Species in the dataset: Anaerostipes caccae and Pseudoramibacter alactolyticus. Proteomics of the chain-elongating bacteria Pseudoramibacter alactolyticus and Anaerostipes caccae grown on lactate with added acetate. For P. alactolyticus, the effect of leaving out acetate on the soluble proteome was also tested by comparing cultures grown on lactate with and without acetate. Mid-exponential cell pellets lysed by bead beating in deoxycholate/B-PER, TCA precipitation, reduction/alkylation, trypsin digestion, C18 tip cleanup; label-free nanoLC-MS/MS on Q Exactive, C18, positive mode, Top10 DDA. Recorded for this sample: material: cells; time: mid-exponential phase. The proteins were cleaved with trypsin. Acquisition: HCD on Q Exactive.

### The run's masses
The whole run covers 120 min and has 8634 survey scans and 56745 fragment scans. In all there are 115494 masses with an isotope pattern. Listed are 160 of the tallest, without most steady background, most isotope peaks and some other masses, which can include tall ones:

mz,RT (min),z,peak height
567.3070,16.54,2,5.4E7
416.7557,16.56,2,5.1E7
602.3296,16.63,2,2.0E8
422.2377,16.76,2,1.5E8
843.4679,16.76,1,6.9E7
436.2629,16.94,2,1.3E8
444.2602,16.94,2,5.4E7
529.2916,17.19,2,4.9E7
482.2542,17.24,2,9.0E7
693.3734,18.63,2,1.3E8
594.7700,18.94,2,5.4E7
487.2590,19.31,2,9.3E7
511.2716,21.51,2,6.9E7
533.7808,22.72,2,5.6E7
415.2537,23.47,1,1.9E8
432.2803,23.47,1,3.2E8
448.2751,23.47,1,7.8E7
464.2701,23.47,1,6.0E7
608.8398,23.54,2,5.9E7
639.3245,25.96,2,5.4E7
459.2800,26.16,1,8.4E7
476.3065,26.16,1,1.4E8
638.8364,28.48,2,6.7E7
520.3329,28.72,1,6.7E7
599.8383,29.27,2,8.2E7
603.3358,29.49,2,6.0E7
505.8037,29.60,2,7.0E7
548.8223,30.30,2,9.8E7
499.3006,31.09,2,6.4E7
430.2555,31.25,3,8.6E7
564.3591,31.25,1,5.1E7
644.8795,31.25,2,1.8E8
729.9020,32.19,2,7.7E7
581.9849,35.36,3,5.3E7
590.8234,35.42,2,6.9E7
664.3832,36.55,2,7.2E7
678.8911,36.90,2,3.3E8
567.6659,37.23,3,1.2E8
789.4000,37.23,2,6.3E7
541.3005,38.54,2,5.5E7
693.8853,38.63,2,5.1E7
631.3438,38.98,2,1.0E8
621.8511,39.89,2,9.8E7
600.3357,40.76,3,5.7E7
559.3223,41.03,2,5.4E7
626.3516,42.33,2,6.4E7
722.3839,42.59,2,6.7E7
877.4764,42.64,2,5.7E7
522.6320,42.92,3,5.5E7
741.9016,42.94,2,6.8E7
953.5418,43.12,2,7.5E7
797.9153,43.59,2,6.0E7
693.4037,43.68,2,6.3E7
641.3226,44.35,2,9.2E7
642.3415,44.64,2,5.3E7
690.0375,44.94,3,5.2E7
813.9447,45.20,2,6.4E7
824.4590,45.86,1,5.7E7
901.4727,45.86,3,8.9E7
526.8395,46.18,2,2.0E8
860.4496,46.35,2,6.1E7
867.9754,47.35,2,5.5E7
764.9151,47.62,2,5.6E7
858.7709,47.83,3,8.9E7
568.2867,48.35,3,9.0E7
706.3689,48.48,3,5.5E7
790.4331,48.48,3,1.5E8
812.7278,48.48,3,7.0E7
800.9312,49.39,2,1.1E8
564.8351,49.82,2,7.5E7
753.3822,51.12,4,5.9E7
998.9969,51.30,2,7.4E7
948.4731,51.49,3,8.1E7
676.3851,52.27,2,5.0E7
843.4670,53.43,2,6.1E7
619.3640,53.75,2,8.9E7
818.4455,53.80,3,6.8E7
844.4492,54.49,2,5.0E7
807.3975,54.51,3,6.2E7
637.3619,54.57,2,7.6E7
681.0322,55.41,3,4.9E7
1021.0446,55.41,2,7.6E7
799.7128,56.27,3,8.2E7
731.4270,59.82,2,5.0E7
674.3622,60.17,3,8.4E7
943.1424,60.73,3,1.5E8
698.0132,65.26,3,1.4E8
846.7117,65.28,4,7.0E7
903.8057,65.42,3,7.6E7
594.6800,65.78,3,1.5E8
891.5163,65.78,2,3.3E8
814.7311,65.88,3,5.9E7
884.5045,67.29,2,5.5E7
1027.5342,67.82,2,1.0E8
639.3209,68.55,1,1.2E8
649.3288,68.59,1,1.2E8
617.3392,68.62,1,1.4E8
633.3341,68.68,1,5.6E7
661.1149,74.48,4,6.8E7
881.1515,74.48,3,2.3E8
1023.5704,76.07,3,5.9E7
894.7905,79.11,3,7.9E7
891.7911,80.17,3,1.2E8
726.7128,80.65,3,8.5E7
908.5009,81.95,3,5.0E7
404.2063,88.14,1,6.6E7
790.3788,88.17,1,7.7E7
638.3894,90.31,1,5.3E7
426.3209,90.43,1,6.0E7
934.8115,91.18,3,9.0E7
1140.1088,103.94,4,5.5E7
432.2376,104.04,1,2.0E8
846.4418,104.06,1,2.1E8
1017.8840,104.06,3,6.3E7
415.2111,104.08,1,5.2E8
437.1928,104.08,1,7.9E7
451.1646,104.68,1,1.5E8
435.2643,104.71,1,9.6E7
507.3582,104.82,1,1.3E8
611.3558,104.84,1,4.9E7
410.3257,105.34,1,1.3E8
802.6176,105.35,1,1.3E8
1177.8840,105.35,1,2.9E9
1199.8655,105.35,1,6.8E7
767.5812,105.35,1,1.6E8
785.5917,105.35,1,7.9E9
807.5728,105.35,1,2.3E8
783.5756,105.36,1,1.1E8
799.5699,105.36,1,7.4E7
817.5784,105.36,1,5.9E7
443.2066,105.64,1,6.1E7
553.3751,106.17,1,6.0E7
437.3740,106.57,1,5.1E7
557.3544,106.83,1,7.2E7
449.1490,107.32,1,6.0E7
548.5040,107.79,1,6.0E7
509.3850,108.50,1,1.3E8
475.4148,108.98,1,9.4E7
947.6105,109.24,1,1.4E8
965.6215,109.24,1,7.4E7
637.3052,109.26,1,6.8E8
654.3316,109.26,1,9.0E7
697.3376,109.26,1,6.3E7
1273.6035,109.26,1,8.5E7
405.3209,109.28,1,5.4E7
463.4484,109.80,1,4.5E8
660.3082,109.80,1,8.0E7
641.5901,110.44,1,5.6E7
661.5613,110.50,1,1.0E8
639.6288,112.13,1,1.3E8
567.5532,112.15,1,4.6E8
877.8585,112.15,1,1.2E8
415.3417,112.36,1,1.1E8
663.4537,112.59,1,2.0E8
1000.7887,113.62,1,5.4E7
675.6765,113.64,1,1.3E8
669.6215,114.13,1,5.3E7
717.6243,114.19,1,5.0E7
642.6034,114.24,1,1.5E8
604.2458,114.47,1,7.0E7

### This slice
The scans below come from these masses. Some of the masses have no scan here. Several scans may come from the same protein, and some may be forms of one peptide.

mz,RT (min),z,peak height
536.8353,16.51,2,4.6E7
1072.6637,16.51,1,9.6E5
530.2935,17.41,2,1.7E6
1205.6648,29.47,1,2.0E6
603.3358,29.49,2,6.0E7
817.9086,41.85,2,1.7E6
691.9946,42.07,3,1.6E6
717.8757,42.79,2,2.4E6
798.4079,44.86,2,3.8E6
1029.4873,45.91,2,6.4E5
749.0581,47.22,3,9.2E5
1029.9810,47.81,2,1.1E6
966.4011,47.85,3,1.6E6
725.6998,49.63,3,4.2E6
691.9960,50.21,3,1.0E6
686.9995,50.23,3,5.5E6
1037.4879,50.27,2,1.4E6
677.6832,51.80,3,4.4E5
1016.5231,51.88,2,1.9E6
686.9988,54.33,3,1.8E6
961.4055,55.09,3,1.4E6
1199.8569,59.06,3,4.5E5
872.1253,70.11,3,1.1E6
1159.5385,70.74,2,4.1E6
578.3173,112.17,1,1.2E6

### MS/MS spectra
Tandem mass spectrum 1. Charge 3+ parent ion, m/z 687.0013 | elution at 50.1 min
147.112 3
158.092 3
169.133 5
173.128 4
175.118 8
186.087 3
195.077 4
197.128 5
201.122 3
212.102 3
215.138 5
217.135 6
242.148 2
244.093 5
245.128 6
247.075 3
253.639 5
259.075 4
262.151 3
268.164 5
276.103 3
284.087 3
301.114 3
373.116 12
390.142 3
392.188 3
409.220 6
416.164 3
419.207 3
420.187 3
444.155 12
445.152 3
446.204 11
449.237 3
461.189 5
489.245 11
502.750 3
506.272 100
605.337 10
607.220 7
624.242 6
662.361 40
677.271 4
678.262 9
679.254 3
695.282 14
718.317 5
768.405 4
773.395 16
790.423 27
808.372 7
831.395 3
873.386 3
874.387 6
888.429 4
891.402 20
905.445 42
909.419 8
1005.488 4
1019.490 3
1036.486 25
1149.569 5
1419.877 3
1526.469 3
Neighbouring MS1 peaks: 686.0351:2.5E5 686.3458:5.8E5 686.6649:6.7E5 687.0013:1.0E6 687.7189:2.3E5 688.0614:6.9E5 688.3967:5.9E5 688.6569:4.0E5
Peptide call: QM(ox)NAYALTLMDQGVPFSR as its M+1 isotope
How sure: confident
Close rivals: none found
Assignments: y1-NH3 = 158.092 | int(VP-CO) = 169.133 | y1 = 175.118 | int(NA) = 186.087 | int(VP) = 197.128 | b2-CH4SO = 212.102 | int(LT) = 215.138 | int(DQ) = 244.093 | y2-NH3 = 245.128 | int(MD) = 247.075 | y4++ = 253.639 | b2-NH3 = 259.075 | y2 = 262.151 | b2 = 276.103 | int(DQG) = 301.114 | b3-NH3 = 373.116 | b3 = 390.142 | y3-NH3 = 392.188 | y3 = 409.220 | int(NAYA) = 420.187 | b4-NH3 = 444.155 | int(YALT) = 449.237 | b4 = 461.189 | y4-NH3 = 489.245 | y4 = 506.272 | y5 = 605.337 | b5-NH3 = 607.220 | b5 = 624.242 | y6 = 662.361 | b6-H2O = 677.271 | b6-NH3 = 678.262 | b6 = 695.282 | y7-NH3 = 773.395 | y7 = 790.423 | b7 = 808.372 | y8-NH3 = 888.429 | b8-H2O = 891.402 | y8 = 905.445 | b8 = 909.419 | y9 = 1036.486 | y10 = 1149.569

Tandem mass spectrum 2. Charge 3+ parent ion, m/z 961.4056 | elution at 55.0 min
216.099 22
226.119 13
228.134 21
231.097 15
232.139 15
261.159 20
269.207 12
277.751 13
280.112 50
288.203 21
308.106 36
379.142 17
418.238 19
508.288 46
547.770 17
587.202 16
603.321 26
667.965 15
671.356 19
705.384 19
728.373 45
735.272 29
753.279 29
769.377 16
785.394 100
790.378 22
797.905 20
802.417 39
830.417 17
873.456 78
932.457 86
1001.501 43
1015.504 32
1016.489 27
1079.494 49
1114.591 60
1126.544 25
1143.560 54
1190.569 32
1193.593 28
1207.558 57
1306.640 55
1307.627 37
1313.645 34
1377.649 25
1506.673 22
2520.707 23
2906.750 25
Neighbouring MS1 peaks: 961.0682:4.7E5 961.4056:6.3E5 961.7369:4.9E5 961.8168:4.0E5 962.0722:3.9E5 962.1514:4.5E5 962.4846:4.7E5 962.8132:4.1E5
Peptide call: C(cam)FASDTAMEC(cam)TTEAVQM(ox)FGGYGYIR as its M+1 isotope
How sure: confident
Close rivals: none found
Assignments: int(VQ) = 228.134 | int(TE) = 231.097 | a2 = 280.112 | y2 = 288.203 | b2 = 308.106 | b3 = 379.142 | y4 = 508.288 | y5 = 671.356 | y6 = 728.373 | b7-H2O = 735.272 | b7 = 753.279 | y7 = 785.394 | y8 = 932.457 | y9-CH4SO = 1015.504 | y9 = 1079.494 | y10-CH4SO = 1143.560 | y10 = 1207.558 | y11 = 1306.640 | y12 = 1377.649

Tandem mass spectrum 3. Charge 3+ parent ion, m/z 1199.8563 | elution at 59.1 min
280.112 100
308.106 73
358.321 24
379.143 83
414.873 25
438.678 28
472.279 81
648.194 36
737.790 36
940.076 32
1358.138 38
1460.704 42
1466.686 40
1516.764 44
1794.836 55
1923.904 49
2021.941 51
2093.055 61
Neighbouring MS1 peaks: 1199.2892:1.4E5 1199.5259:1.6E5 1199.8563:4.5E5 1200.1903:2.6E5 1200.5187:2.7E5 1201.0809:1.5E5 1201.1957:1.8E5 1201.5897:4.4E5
Peptide call: C(cam)FASDTAMEC(cam)TTEAVQMFGGYGYIRDYPVEK as its M+1 isotope
How sure: tentative
Close rivals: none found
Assignments: a2 = 280.112 | b2 = 308.106 | b3 = 379.143 | y4 = 472.279 | y13 = 1516.764 | y15 = 1794.836 | y17 = 2021.941 | y18 = 2093.055

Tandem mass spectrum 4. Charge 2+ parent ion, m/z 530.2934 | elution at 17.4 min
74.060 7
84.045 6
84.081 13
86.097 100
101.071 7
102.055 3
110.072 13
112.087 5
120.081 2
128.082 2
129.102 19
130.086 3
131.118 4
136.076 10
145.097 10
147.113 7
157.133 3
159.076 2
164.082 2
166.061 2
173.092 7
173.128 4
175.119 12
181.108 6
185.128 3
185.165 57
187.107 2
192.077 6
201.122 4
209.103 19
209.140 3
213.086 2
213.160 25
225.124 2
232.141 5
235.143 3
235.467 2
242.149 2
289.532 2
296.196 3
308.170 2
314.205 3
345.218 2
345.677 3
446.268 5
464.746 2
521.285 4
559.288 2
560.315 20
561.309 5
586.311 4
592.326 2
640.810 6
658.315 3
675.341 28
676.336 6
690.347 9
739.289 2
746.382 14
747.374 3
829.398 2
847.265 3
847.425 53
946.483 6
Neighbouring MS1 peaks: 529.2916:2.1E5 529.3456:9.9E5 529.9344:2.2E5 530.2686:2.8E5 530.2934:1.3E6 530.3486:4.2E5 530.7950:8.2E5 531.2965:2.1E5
Peptide call: IVTAN(deam)NTIGR
How sure: fairly confident
Close rivals: IVTANN(deam)TIGR (doubtful)
Assignments (top candidate): imm(T) = 74.060 | imm(L/I) = 86.097 | imm(R-NH3) = 112.087 | int(TA-CO) = 145.097 | int(TA) = 173.092 | int(VT-CO) = 173.128 | y1 = 175.119 | a2 = 185.165 | int(VT) = 201.122 | b2 = 213.160 | y2 = 232.141 | b3-H2O = 296.196 | b3 = 314.205 | y3 = 345.218 | y4 = 446.268 | y9-H2O++ = 464.746 | parent-H2O++ = 521.285 | y5 = 560.315 | y6-NH3 = 658.315 | y6 = 675.341 | y7 = 746.382 | y8 = 847.425 | y9 = 946.483

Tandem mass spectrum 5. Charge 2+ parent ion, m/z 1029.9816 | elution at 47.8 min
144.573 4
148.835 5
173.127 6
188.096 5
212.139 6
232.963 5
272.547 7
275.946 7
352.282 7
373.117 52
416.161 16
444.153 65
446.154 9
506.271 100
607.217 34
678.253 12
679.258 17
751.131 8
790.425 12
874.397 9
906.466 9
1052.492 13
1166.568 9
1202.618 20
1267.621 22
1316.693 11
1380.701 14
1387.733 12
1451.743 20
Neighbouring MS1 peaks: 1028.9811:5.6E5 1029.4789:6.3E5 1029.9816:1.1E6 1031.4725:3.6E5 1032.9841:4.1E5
Peptide call: unidentified

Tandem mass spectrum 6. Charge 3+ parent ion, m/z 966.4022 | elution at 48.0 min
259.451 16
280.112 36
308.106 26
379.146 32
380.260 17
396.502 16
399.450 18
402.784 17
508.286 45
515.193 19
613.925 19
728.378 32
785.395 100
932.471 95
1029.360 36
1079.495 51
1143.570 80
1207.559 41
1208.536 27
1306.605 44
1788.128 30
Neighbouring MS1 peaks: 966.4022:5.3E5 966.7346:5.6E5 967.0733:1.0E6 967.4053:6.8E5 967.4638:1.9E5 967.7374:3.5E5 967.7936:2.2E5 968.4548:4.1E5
Peptide call: C(cam)FASDTAM(ox)EC(cam)TTEAVQM(ox)FGGYGYIR
How sure: fairly confident
Close rivals: none found
Assignments: a2 = 280.112 | b2 = 308.106 | b3 = 379.146 | y4 = 508.286 | y6 = 728.378 | y7 = 785.395 | y8 = 932.471 | b9 = 1029.360 | y9 = 1079.495 | y10 = 1207.559 | y11 = 1306.605

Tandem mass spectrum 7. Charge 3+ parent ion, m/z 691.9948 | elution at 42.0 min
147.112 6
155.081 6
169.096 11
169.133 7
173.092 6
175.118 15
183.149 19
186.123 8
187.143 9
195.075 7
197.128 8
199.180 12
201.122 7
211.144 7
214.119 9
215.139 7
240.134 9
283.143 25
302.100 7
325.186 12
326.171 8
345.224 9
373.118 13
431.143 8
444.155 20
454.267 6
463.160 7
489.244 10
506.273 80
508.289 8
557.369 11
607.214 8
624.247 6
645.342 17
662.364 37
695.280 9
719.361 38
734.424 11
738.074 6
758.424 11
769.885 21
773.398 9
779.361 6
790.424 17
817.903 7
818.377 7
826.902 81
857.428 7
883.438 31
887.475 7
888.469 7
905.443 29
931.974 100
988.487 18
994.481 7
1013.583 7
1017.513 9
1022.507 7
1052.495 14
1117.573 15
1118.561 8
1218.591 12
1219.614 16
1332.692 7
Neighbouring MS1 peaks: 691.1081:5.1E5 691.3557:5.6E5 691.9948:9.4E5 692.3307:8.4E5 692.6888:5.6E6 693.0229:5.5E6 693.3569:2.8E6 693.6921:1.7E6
Peptide call: QM(ox)NAYALTLM(ox)DQGVPFSR
How sure: fairly confident
Close rivals: none found
Assignments: y1 = 175.118 | b3-NH3 = 373.118 | b4-NH3 = 444.155 | y4-NH3 = 489.244 | y4 = 506.273 | b5-NH3 = 607.214 | b5 = 624.247 | y6-NH3 = 645.342 | y6 = 662.364 | b6 = 695.280 | y7-NH3 = 773.398 | y7 = 790.424 | y8 = 905.443 | y9-CH4SO = 988.487 | b9 = 1022.507 | y9 = 1052.495

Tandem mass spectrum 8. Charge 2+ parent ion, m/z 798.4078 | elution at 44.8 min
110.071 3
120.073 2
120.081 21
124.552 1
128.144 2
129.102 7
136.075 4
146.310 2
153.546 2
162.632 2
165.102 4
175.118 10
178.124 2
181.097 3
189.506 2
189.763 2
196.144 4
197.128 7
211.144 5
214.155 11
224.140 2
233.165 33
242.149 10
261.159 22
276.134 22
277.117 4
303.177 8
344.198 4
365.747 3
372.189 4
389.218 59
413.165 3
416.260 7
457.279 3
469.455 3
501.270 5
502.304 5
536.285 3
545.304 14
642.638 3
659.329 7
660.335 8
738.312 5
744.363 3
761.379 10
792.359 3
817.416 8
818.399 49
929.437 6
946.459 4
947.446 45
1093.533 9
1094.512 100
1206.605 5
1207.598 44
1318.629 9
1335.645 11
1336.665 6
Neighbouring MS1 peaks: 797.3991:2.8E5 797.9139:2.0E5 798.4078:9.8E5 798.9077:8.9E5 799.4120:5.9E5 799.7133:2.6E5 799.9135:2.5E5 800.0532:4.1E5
Peptide call: IFQIFEGTN(deam)EIQR
How sure: confident
Close rivals: none found
Assignments: imm(F) = 120.081 | y1 = 175.118 | int(QI-CO) = 214.155 | a2 = 233.165 | int(QI) = 242.149 | b2 = 261.159 | int(FQ) = 276.134 | int(FE) = 277.117 | y2 = 303.177 | b3-NH3 = 372.189 | b3 = 389.218 | y3 = 416.260 | b4 = 502.304 | int(FQIF) = 536.285 | y4 = 545.304 | y11-H2O++ = 659.329 | y5 = 660.335 | y6 = 761.379 | b7-H2O = 817.416 | y7 = 818.399 | y8-H2O = 929.437 | y8 = 947.446 | y9 = 1094.512 | y10 = 1207.598 | y11-NH3 = 1318.629 | y11 = 1335.645

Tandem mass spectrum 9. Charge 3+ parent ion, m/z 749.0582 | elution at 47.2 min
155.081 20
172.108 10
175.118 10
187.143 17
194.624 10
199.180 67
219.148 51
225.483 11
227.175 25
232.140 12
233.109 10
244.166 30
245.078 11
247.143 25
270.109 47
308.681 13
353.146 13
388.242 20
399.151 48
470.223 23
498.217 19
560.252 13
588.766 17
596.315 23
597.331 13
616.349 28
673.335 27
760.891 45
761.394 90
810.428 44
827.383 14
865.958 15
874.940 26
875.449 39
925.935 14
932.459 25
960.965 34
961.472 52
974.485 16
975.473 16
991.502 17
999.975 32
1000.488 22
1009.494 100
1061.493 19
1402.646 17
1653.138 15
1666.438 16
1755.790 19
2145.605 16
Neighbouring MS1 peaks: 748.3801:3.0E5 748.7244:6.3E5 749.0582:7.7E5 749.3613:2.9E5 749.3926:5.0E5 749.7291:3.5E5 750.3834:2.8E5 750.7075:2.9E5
Peptide call: ILPGDEVSLELSPYDLDRGR as its M+1 isotope
How sure: confident
Close rivals: none found
Assignments: int(PG) = 155.081 | y1 = 175.118 | y3++ = 194.624 | a2 = 199.180 | b2 = 227.175 | y2 = 232.140 | int(DE) = 245.078 | int(PGD) = 270.109 | y5++ = 308.681 | y3 = 388.242 | int(PGDE) = 399.151 | int(PGDEV) = 498.217 | y10++ = 596.315 | y5 = 616.349 | y18+++ = 673.335 | y13++ = 760.891 | y13++ M+1 = 761.394 | y14++ = 810.428 | y15++ = 874.940 | y15++ M+1 = 875.449 | y16++ = 932.459 | y17++ = 960.965 | y17++ M+1 = 961.472 | y8-NH3 = 974.485 | y8 = 991.502 | y18-H2O++ = 1000.488 | y18++ = 1009.494 | y9-NH3 = 1061.493

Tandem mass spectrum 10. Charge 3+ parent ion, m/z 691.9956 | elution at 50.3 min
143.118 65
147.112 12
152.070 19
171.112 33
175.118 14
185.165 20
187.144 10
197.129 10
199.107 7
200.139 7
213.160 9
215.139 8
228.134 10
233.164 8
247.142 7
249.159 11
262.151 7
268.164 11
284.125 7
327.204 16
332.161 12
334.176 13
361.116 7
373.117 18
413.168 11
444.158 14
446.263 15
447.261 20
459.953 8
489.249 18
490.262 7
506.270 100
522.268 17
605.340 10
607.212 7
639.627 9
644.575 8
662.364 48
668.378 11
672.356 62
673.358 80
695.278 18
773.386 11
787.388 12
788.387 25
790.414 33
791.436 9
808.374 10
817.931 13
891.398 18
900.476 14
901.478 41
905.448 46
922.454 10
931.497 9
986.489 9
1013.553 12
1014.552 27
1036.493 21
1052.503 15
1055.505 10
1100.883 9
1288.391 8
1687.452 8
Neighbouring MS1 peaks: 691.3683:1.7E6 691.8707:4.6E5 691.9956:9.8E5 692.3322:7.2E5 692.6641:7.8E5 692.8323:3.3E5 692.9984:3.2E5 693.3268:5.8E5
The same precursor as scan 7, but 8 min later. The peaks in common include scan 7's b6, y1, y4, y6, y7, y8 and y9.
Peptide call: QM(ox)NAYALTLM(ox)DQGVPFSR
How sure: confident
Close rivals: none found
Assignments: y1 = 175.118 | y2 = 262.151 | int(PFS) = 332.161 | b3-NH3 = 373.117 | b4-NH3 = 444.158 | y4-NH3 = 489.249 | y4 = 506.270 | y5 = 605.340 | b5-NH3 = 607.212 | y6 = 662.364 | b6 = 695.278 | y7-NH3 = 773.386 | y7 = 790.414 | b7 = 808.374 | b8-H2O = 891.398 | y8 = 905.448 | y9 = 1052.503

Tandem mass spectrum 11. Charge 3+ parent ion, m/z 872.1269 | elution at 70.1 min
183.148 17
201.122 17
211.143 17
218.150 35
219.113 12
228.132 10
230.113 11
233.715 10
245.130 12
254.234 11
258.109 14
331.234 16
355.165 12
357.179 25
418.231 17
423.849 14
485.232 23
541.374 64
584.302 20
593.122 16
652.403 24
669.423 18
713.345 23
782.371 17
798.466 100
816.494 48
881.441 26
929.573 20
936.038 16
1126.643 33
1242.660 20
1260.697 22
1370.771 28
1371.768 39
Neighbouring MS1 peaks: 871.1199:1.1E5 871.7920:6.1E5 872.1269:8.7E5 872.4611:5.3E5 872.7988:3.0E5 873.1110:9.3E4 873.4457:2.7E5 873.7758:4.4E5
Peptide call: unidentified

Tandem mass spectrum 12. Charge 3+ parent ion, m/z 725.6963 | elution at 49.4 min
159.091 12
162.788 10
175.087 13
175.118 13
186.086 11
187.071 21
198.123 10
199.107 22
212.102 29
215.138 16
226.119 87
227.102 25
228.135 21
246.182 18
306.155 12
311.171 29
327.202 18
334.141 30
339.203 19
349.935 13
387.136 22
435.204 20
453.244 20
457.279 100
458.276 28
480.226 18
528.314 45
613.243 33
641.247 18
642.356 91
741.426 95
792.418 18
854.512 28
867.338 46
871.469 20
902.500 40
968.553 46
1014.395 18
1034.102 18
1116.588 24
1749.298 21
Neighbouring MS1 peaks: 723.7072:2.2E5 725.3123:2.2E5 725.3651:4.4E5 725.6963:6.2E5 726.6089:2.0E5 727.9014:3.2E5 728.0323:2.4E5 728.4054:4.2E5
Peptide call: unassigned

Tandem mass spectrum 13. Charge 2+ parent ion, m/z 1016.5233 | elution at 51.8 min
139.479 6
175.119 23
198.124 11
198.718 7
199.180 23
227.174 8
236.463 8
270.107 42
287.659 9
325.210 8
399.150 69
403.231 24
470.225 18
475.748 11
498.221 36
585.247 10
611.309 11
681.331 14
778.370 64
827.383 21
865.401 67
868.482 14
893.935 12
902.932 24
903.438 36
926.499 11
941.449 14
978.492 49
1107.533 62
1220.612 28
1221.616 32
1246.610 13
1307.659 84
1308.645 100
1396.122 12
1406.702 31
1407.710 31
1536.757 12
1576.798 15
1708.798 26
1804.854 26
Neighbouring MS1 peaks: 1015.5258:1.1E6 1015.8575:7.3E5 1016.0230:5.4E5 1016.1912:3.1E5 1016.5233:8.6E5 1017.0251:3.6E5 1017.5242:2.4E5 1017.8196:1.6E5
Peptide call: ILPGDEVSLELSPYDLDR as its M+1 isotope
How sure: confident
Close rivals: none found
Assignments: y1 = 175.119 | a2 = 199.180 | b2 = 227.174 | int(PGD) = 270.107 | int(PGDE) = 399.150 | y3 = 403.231 | int(PGDEV) = 498.221 | int(PGDEVS) = 585.247 | y5 = 681.331 | y6 = 778.370 | y7 = 865.401 | y16-H2O++ = 893.935 | y16++ = 902.932 | y16++ M+1 = 903.438 | y8 = 978.492 | y9 = 1107.533 | y10 = 1220.612 | y10 M+1 = 1221.616 | y11 = 1307.659 | y12 = 1406.702 | y12 M+1 = 1407.710 | y16 = 1804.854

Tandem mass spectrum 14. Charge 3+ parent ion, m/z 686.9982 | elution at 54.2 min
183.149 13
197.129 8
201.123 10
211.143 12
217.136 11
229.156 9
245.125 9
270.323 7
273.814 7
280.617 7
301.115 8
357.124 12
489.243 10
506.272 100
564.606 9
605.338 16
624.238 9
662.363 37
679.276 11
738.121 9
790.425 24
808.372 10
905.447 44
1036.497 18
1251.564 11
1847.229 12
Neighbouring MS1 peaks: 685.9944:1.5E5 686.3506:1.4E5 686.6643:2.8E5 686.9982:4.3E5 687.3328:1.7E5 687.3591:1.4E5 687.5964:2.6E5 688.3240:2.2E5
Peptide call: QM(ox)NAYALTLMDQGVPFSR as its M+1 isotope
How sure: fairly confident
Close rivals: none found
Assignments: int(VP) = 197.129 | y2-NH3 = 245.125 | int(DQG) = 301.115 | y4-NH3 = 489.243 | y4 = 506.272 | y5 = 605.338 | b5 = 624.238 | y6 = 662.363 | y7 = 790.425 | b7 = 808.372 | y8 = 905.447 | y9 = 1036.497

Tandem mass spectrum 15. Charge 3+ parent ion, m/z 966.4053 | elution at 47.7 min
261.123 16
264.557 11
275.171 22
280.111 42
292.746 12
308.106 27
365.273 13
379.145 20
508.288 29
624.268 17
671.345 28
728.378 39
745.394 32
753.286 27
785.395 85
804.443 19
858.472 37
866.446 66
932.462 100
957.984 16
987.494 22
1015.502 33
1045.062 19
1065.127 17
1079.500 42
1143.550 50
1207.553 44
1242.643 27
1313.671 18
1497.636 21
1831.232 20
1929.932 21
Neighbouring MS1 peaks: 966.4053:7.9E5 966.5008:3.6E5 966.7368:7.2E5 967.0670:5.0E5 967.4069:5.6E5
Same precursor as scan 6 and at about the same time. Recurring here: scan 6's b2, b3, y4, y6, y7, y8, y9 and y10.
Peptide call: C(cam)FASDTAM(ox)EC(cam)TTEAVQM(ox)FGGYGYIR
How sure: fairly confident
Close rivals: none found
Assignments: a2 = 280.111 | b2 = 308.106 | b3 = 379.145 | y4 = 508.288 | y5 = 671.345 | y6 = 728.378 | b7 = 753.286 | y7 = 785.395 | y8 = 932.462 | y9-CH4SO = 1015.502 | y9 = 1079.500 | y10 = 1207.553 | y12-CH4SO = 1313.671

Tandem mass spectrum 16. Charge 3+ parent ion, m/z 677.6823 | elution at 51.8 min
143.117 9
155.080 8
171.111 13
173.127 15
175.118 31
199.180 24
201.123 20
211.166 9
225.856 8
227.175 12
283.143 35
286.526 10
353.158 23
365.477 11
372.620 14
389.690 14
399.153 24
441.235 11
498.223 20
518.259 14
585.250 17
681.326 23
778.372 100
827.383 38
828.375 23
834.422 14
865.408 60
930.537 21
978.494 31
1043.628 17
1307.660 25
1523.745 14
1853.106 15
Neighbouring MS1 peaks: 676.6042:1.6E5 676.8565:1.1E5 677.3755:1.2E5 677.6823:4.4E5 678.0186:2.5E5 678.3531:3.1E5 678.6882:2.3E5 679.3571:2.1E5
Peptide call: ILPGDEVSLELSPYDLDR
How sure: fairly confident
Close rivals: none found
Assignments: int(PG) = 155.080 | int(SL-CO) = 173.127 | y1 = 175.118 | a2 = 199.180 | int(SL) = 201.123 | b2 = 227.175 | y6++ = 389.690 | int(PGDE) = 399.153 | int(PGDEV) = 498.223 | y4 = 518.259 | int(PGDEVS) = 585.250 | y5 = 681.326 | y6 = 778.372 | y7 = 865.408 | y8 = 978.494 | y11 = 1307.660

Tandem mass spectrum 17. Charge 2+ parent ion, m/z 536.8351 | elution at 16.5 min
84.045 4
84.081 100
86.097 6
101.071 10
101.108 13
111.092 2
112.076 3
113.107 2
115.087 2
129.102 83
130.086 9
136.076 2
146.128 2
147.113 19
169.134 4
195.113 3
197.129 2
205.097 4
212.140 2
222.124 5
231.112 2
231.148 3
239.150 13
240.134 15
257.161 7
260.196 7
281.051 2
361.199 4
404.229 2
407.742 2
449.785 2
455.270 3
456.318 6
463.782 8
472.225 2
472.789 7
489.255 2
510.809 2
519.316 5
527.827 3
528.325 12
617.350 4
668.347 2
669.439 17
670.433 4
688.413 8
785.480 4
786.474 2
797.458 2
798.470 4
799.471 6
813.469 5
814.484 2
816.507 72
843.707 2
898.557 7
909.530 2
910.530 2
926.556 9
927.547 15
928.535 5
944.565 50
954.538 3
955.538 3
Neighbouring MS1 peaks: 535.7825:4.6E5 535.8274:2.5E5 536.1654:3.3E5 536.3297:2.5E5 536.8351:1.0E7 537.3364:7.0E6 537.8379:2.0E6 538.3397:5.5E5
Peptide call: KQFGRPVLK
How sure: confident
Close rivals: none found
Assignments: imm(Q-NH3) = 84.045 | imm(K-NH3) = 84.081 | imm(L/I) = 86.097 | imm(Q) = 101.071 | a1 = 101.108 | y1-H2O = 129.102 | y1-NH3 = 130.086 | y1 = 147.113 | int(PV-CO) = 169.134 | int(PV) = 197.129 | int(FG) = 205.097 | b4-H2O++ = 222.124 | b2-H2O = 239.150 | b2-NH3 = 240.134 | b2 = 257.161 | y2 = 260.196 | int(FGR) = 361.199 | b3 = 404.229 | b8-NH3++ = 455.270 | y4 = 456.318 | b8++ = 463.782 | y8++ = 472.789 | int(QFGR) = 489.255 | parent-H2O++ = 527.827 | parent-NH3++ = 528.325 | b5 = 617.350 | y6 = 669.439 | a7 = 785.480 | b7 = 813.469 | y7 = 816.507 | a8 = 898.557 | b8-NH3 = 909.530 | b8-NH3 M+1 = 910.530 | b8 = 926.556 | y8-NH3 = 927.547 | y8 = 944.565

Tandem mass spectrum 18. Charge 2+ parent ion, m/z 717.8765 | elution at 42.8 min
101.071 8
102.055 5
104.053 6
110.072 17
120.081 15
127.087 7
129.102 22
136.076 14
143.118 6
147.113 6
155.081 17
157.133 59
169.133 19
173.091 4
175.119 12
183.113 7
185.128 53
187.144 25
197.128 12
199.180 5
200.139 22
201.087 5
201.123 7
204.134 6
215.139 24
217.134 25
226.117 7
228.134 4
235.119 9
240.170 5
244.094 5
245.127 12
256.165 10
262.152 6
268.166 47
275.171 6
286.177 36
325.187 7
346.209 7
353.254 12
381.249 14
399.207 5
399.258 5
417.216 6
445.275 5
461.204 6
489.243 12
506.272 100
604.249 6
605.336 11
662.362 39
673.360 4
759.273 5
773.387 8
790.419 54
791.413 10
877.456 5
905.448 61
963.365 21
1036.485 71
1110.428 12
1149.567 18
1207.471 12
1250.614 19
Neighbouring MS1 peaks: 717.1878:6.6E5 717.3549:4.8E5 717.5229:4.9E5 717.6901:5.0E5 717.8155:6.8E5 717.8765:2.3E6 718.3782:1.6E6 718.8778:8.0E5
Against scan 7, the neutral mass is about 639.22 Da lighter. Recurring here: scan 7's y1, y4, y6, y7 and y8.
Peptide call: ALTLMDQGVPFSR
How sure: confident
Close rivals: none found
Assignments: imm(Q) = 101.071 | imm(M) = 104.053 | imm(F) = 120.081 | a2 = 157.133 | int(VP-CO) = 169.133 | y1 = 175.119 | b2 = 185.128 | int(LT-CO) = 187.144 | int(VP) = 197.128 | int(LT) = 215.139 | int(DQ) = 244.094 | y2-NH3 = 245.127 | y2 = 262.152 | b3-H2O = 268.166 | b3 = 286.177 | b4-H2O = 381.249 | b4 = 399.258 | int(TLMD) = 461.204 | y4-NH3 = 489.243 | y4 = 506.272 | y5 = 605.336 | y6 = 662.362 | b7 = 773.387 | y7 = 790.419 | y8 = 905.448 | y9 = 1036.485 | y10 = 1149.567 | y11 = 1250.614

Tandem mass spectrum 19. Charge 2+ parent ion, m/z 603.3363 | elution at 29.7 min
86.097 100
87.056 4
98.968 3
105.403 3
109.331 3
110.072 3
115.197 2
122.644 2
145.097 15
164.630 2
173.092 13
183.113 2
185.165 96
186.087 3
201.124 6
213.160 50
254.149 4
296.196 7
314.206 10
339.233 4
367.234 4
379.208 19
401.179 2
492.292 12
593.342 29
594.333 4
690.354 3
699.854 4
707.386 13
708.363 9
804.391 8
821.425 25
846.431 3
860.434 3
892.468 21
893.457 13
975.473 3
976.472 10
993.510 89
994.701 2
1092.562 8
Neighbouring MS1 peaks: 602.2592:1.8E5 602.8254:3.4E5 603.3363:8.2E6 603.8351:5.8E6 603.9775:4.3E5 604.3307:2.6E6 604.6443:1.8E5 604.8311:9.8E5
Relative to scan 4, the neutral mass is about 146.09 Da heavier. Recurring here: scan 4's b2 and b3. Moved by the same mass: scan 4's y6 to 821.425 (y7 here), y7 to 892.468 (y8 here), y8 to 993.510 (y9 here).
Peptide call: IVTANNTIGRF
How sure: confident
Close rivals: none found
Assignments: imm(L/I) = 86.097 | imm(N) = 87.056 | int(TA-CO) = 145.097 | int(TA) = 173.092 | int(VT-H2O) = 183.113 | a2 = 185.165 | int(AN) = 186.087 | int(VT) = 201.124 | b2 = 213.160 | b3-H2O = 296.196 | b3 = 314.206 | b4-H2O = 367.234 | y3 = 379.208 | int(TANN) = 401.179 | y4 = 492.292 | y5 = 593.342 | parent-H2O++ = 594.333 | y6-NH3 = 690.354 | y6 = 707.386 | y7-NH3 = 804.391 | y7 = 821.425 | y8 = 892.468 | y9 = 993.510

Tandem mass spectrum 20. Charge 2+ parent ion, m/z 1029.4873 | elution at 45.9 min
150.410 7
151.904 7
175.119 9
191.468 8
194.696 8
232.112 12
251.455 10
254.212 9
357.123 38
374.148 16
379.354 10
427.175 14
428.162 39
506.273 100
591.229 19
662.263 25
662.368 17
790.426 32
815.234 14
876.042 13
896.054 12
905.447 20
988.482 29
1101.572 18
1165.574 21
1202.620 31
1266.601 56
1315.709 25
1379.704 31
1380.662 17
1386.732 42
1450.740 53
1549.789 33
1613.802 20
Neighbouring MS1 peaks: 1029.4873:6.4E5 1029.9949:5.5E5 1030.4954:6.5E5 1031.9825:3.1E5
Compared with scan 7, the neutral mass is about 16.00 Da lighter. Shared peaks include scan 7's y1, y4, y6, y7 and y8.
Peptide call: QMNAYALTLM(ox)DQGVPFSR
How sure: fairly confident
Close rivals: none found
Assignments: y1 = 175.119 | a2 = 232.112 | b3-NH3 = 357.123 | b3 = 374.148 | b4-H2O = 427.175 | b4-NH3 = 428.162 | y4 = 506.273 | b5-NH3 = 591.229 | b6-NH3 = 662.263 | y6 = 662.368 | y7 = 790.426 | y8 = 905.447 | b9-H2O = 988.482 | y10-CH4SO = 1101.572 | y10 = 1165.574 | y11-CH4SO = 1202.620 | y11 = 1266.601 | y12-CH4SO = 1315.709 | y12 = 1379.704 | y13-CH4SO = 1386.732 | y13 = 1450.740 | y14 = 1613.802

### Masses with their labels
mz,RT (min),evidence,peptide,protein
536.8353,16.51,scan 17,KQFGRPVLK,"Acyl-CoA dehydrogenase, C-terminal domain protein (E6MHP3)"
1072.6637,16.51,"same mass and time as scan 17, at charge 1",KQFGRPVLK,"Acyl-CoA dehydrogenase, C-terminal domain protein (E6MHP3)"
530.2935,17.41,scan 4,IVTAN(deam)NTIGR (site uncertain),"Acyl-CoA dehydrogenase, C-terminal domain protein (E6MHP3)"
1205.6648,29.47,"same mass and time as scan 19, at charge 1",IVTANNTIGRF,"Acyl-CoA dehydrogenase, C-terminal domain protein (E6MHP3)"
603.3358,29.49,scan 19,IVTANNTIGRF,"Acyl-CoA dehydrogenase, C-terminal domain protein (E6MHP3)"
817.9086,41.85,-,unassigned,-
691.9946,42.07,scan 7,QM(ox)NAYALTLM(ox)DQGVPFSR,"Acyl-CoA dehydrogenase, C-terminal domain protein (E6MHP3)"
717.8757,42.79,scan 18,ALTLMDQGVPFSR,"Acyl-CoA dehydrogenase, C-terminal domain protein (E6MHP3)"
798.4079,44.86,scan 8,IFQIFEGTN(deam)EIQR,"Acyl-CoA dehydrogenase, C-terminal domain protein (E6MHP3)"
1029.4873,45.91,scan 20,QMNAYALTLM(ox)DQGVPFSR,"Acyl-CoA dehydrogenase, C-terminal domain protein (E6MHP3)"
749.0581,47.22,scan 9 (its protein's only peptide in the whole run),ILPGDEVSLELSPYDLDRGR as its M+1 isotope,infA (rests on one peptide)
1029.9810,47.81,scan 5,unassigned,-
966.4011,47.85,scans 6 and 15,C(cam)FASDTAM(ox)EC(cam)TTEAVQM(ox)FGGYGYIR,"Acyl-CoA dehydrogenase, C-terminal domain protein (E6MHP3)"
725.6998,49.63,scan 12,unassigned,-
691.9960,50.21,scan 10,QM(ox)NAYALTLM(ox)DQGVPFSR,"Acyl-CoA dehydrogenase, C-terminal domain protein (E6MHP3)"
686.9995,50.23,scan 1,QM(ox)NAYALTLMDQGVPFSR as its M+1 isotope,"Acyl-CoA dehydrogenase, C-terminal domain protein (E6MHP3)"
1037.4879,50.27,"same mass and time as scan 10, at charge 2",QM(ox)NAYALTLM(ox)DQGVPFSR,"Acyl-CoA dehydrogenase, C-terminal domain protein (E6MHP3)"
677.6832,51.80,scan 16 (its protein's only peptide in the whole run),ILPGDEVSLELSPYDLDR,infA (rests on one peptide)
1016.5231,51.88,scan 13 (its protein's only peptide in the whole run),ILPGDEVSLELSPYDLDR as its M+1 isotope,infA (rests on one peptide)
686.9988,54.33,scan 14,QM(ox)NAYALTLMDQGVPFSR as its M+1 isotope,"Acyl-CoA dehydrogenase, C-terminal domain protein (E6MHP3)"
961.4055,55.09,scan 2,C(cam)FASDTAMEC(cam)TTEAVQM(ox)FGGYGYIR as its M+1 isotope,"Acyl-CoA dehydrogenase, C-terminal domain protein (E6MHP3)"
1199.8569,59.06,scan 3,C(cam)FASDTAMEC(cam)TTEAVQMFGGYGYIRDYPVEK as its M+1 isotope (uncertain),"Acyl-CoA dehydrogenase, C-terminal domain protein (E6MHP3), if the peptide is right"
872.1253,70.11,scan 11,unassigned,-
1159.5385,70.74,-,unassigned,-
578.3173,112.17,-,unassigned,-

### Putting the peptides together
- Scans 1, 2, 4, 6, 7, 8, 10, 14, 15, 17, 18, 19 and 20: 7 peptides of Acyl-CoA dehydrogenase, C-terminal domain protein (HMP0721_1528, E6MHP3). These scans cover residues 268-276, 296-313, 320-344 and 357-380 of its 380 residues. Scan 3 may belong here too.
- Scans 9, 13 and 16: 2 peptides of Translation initiation factor IF-1 (infA, E6MHK2). These scans cover residues 47-66 of its 75 residues.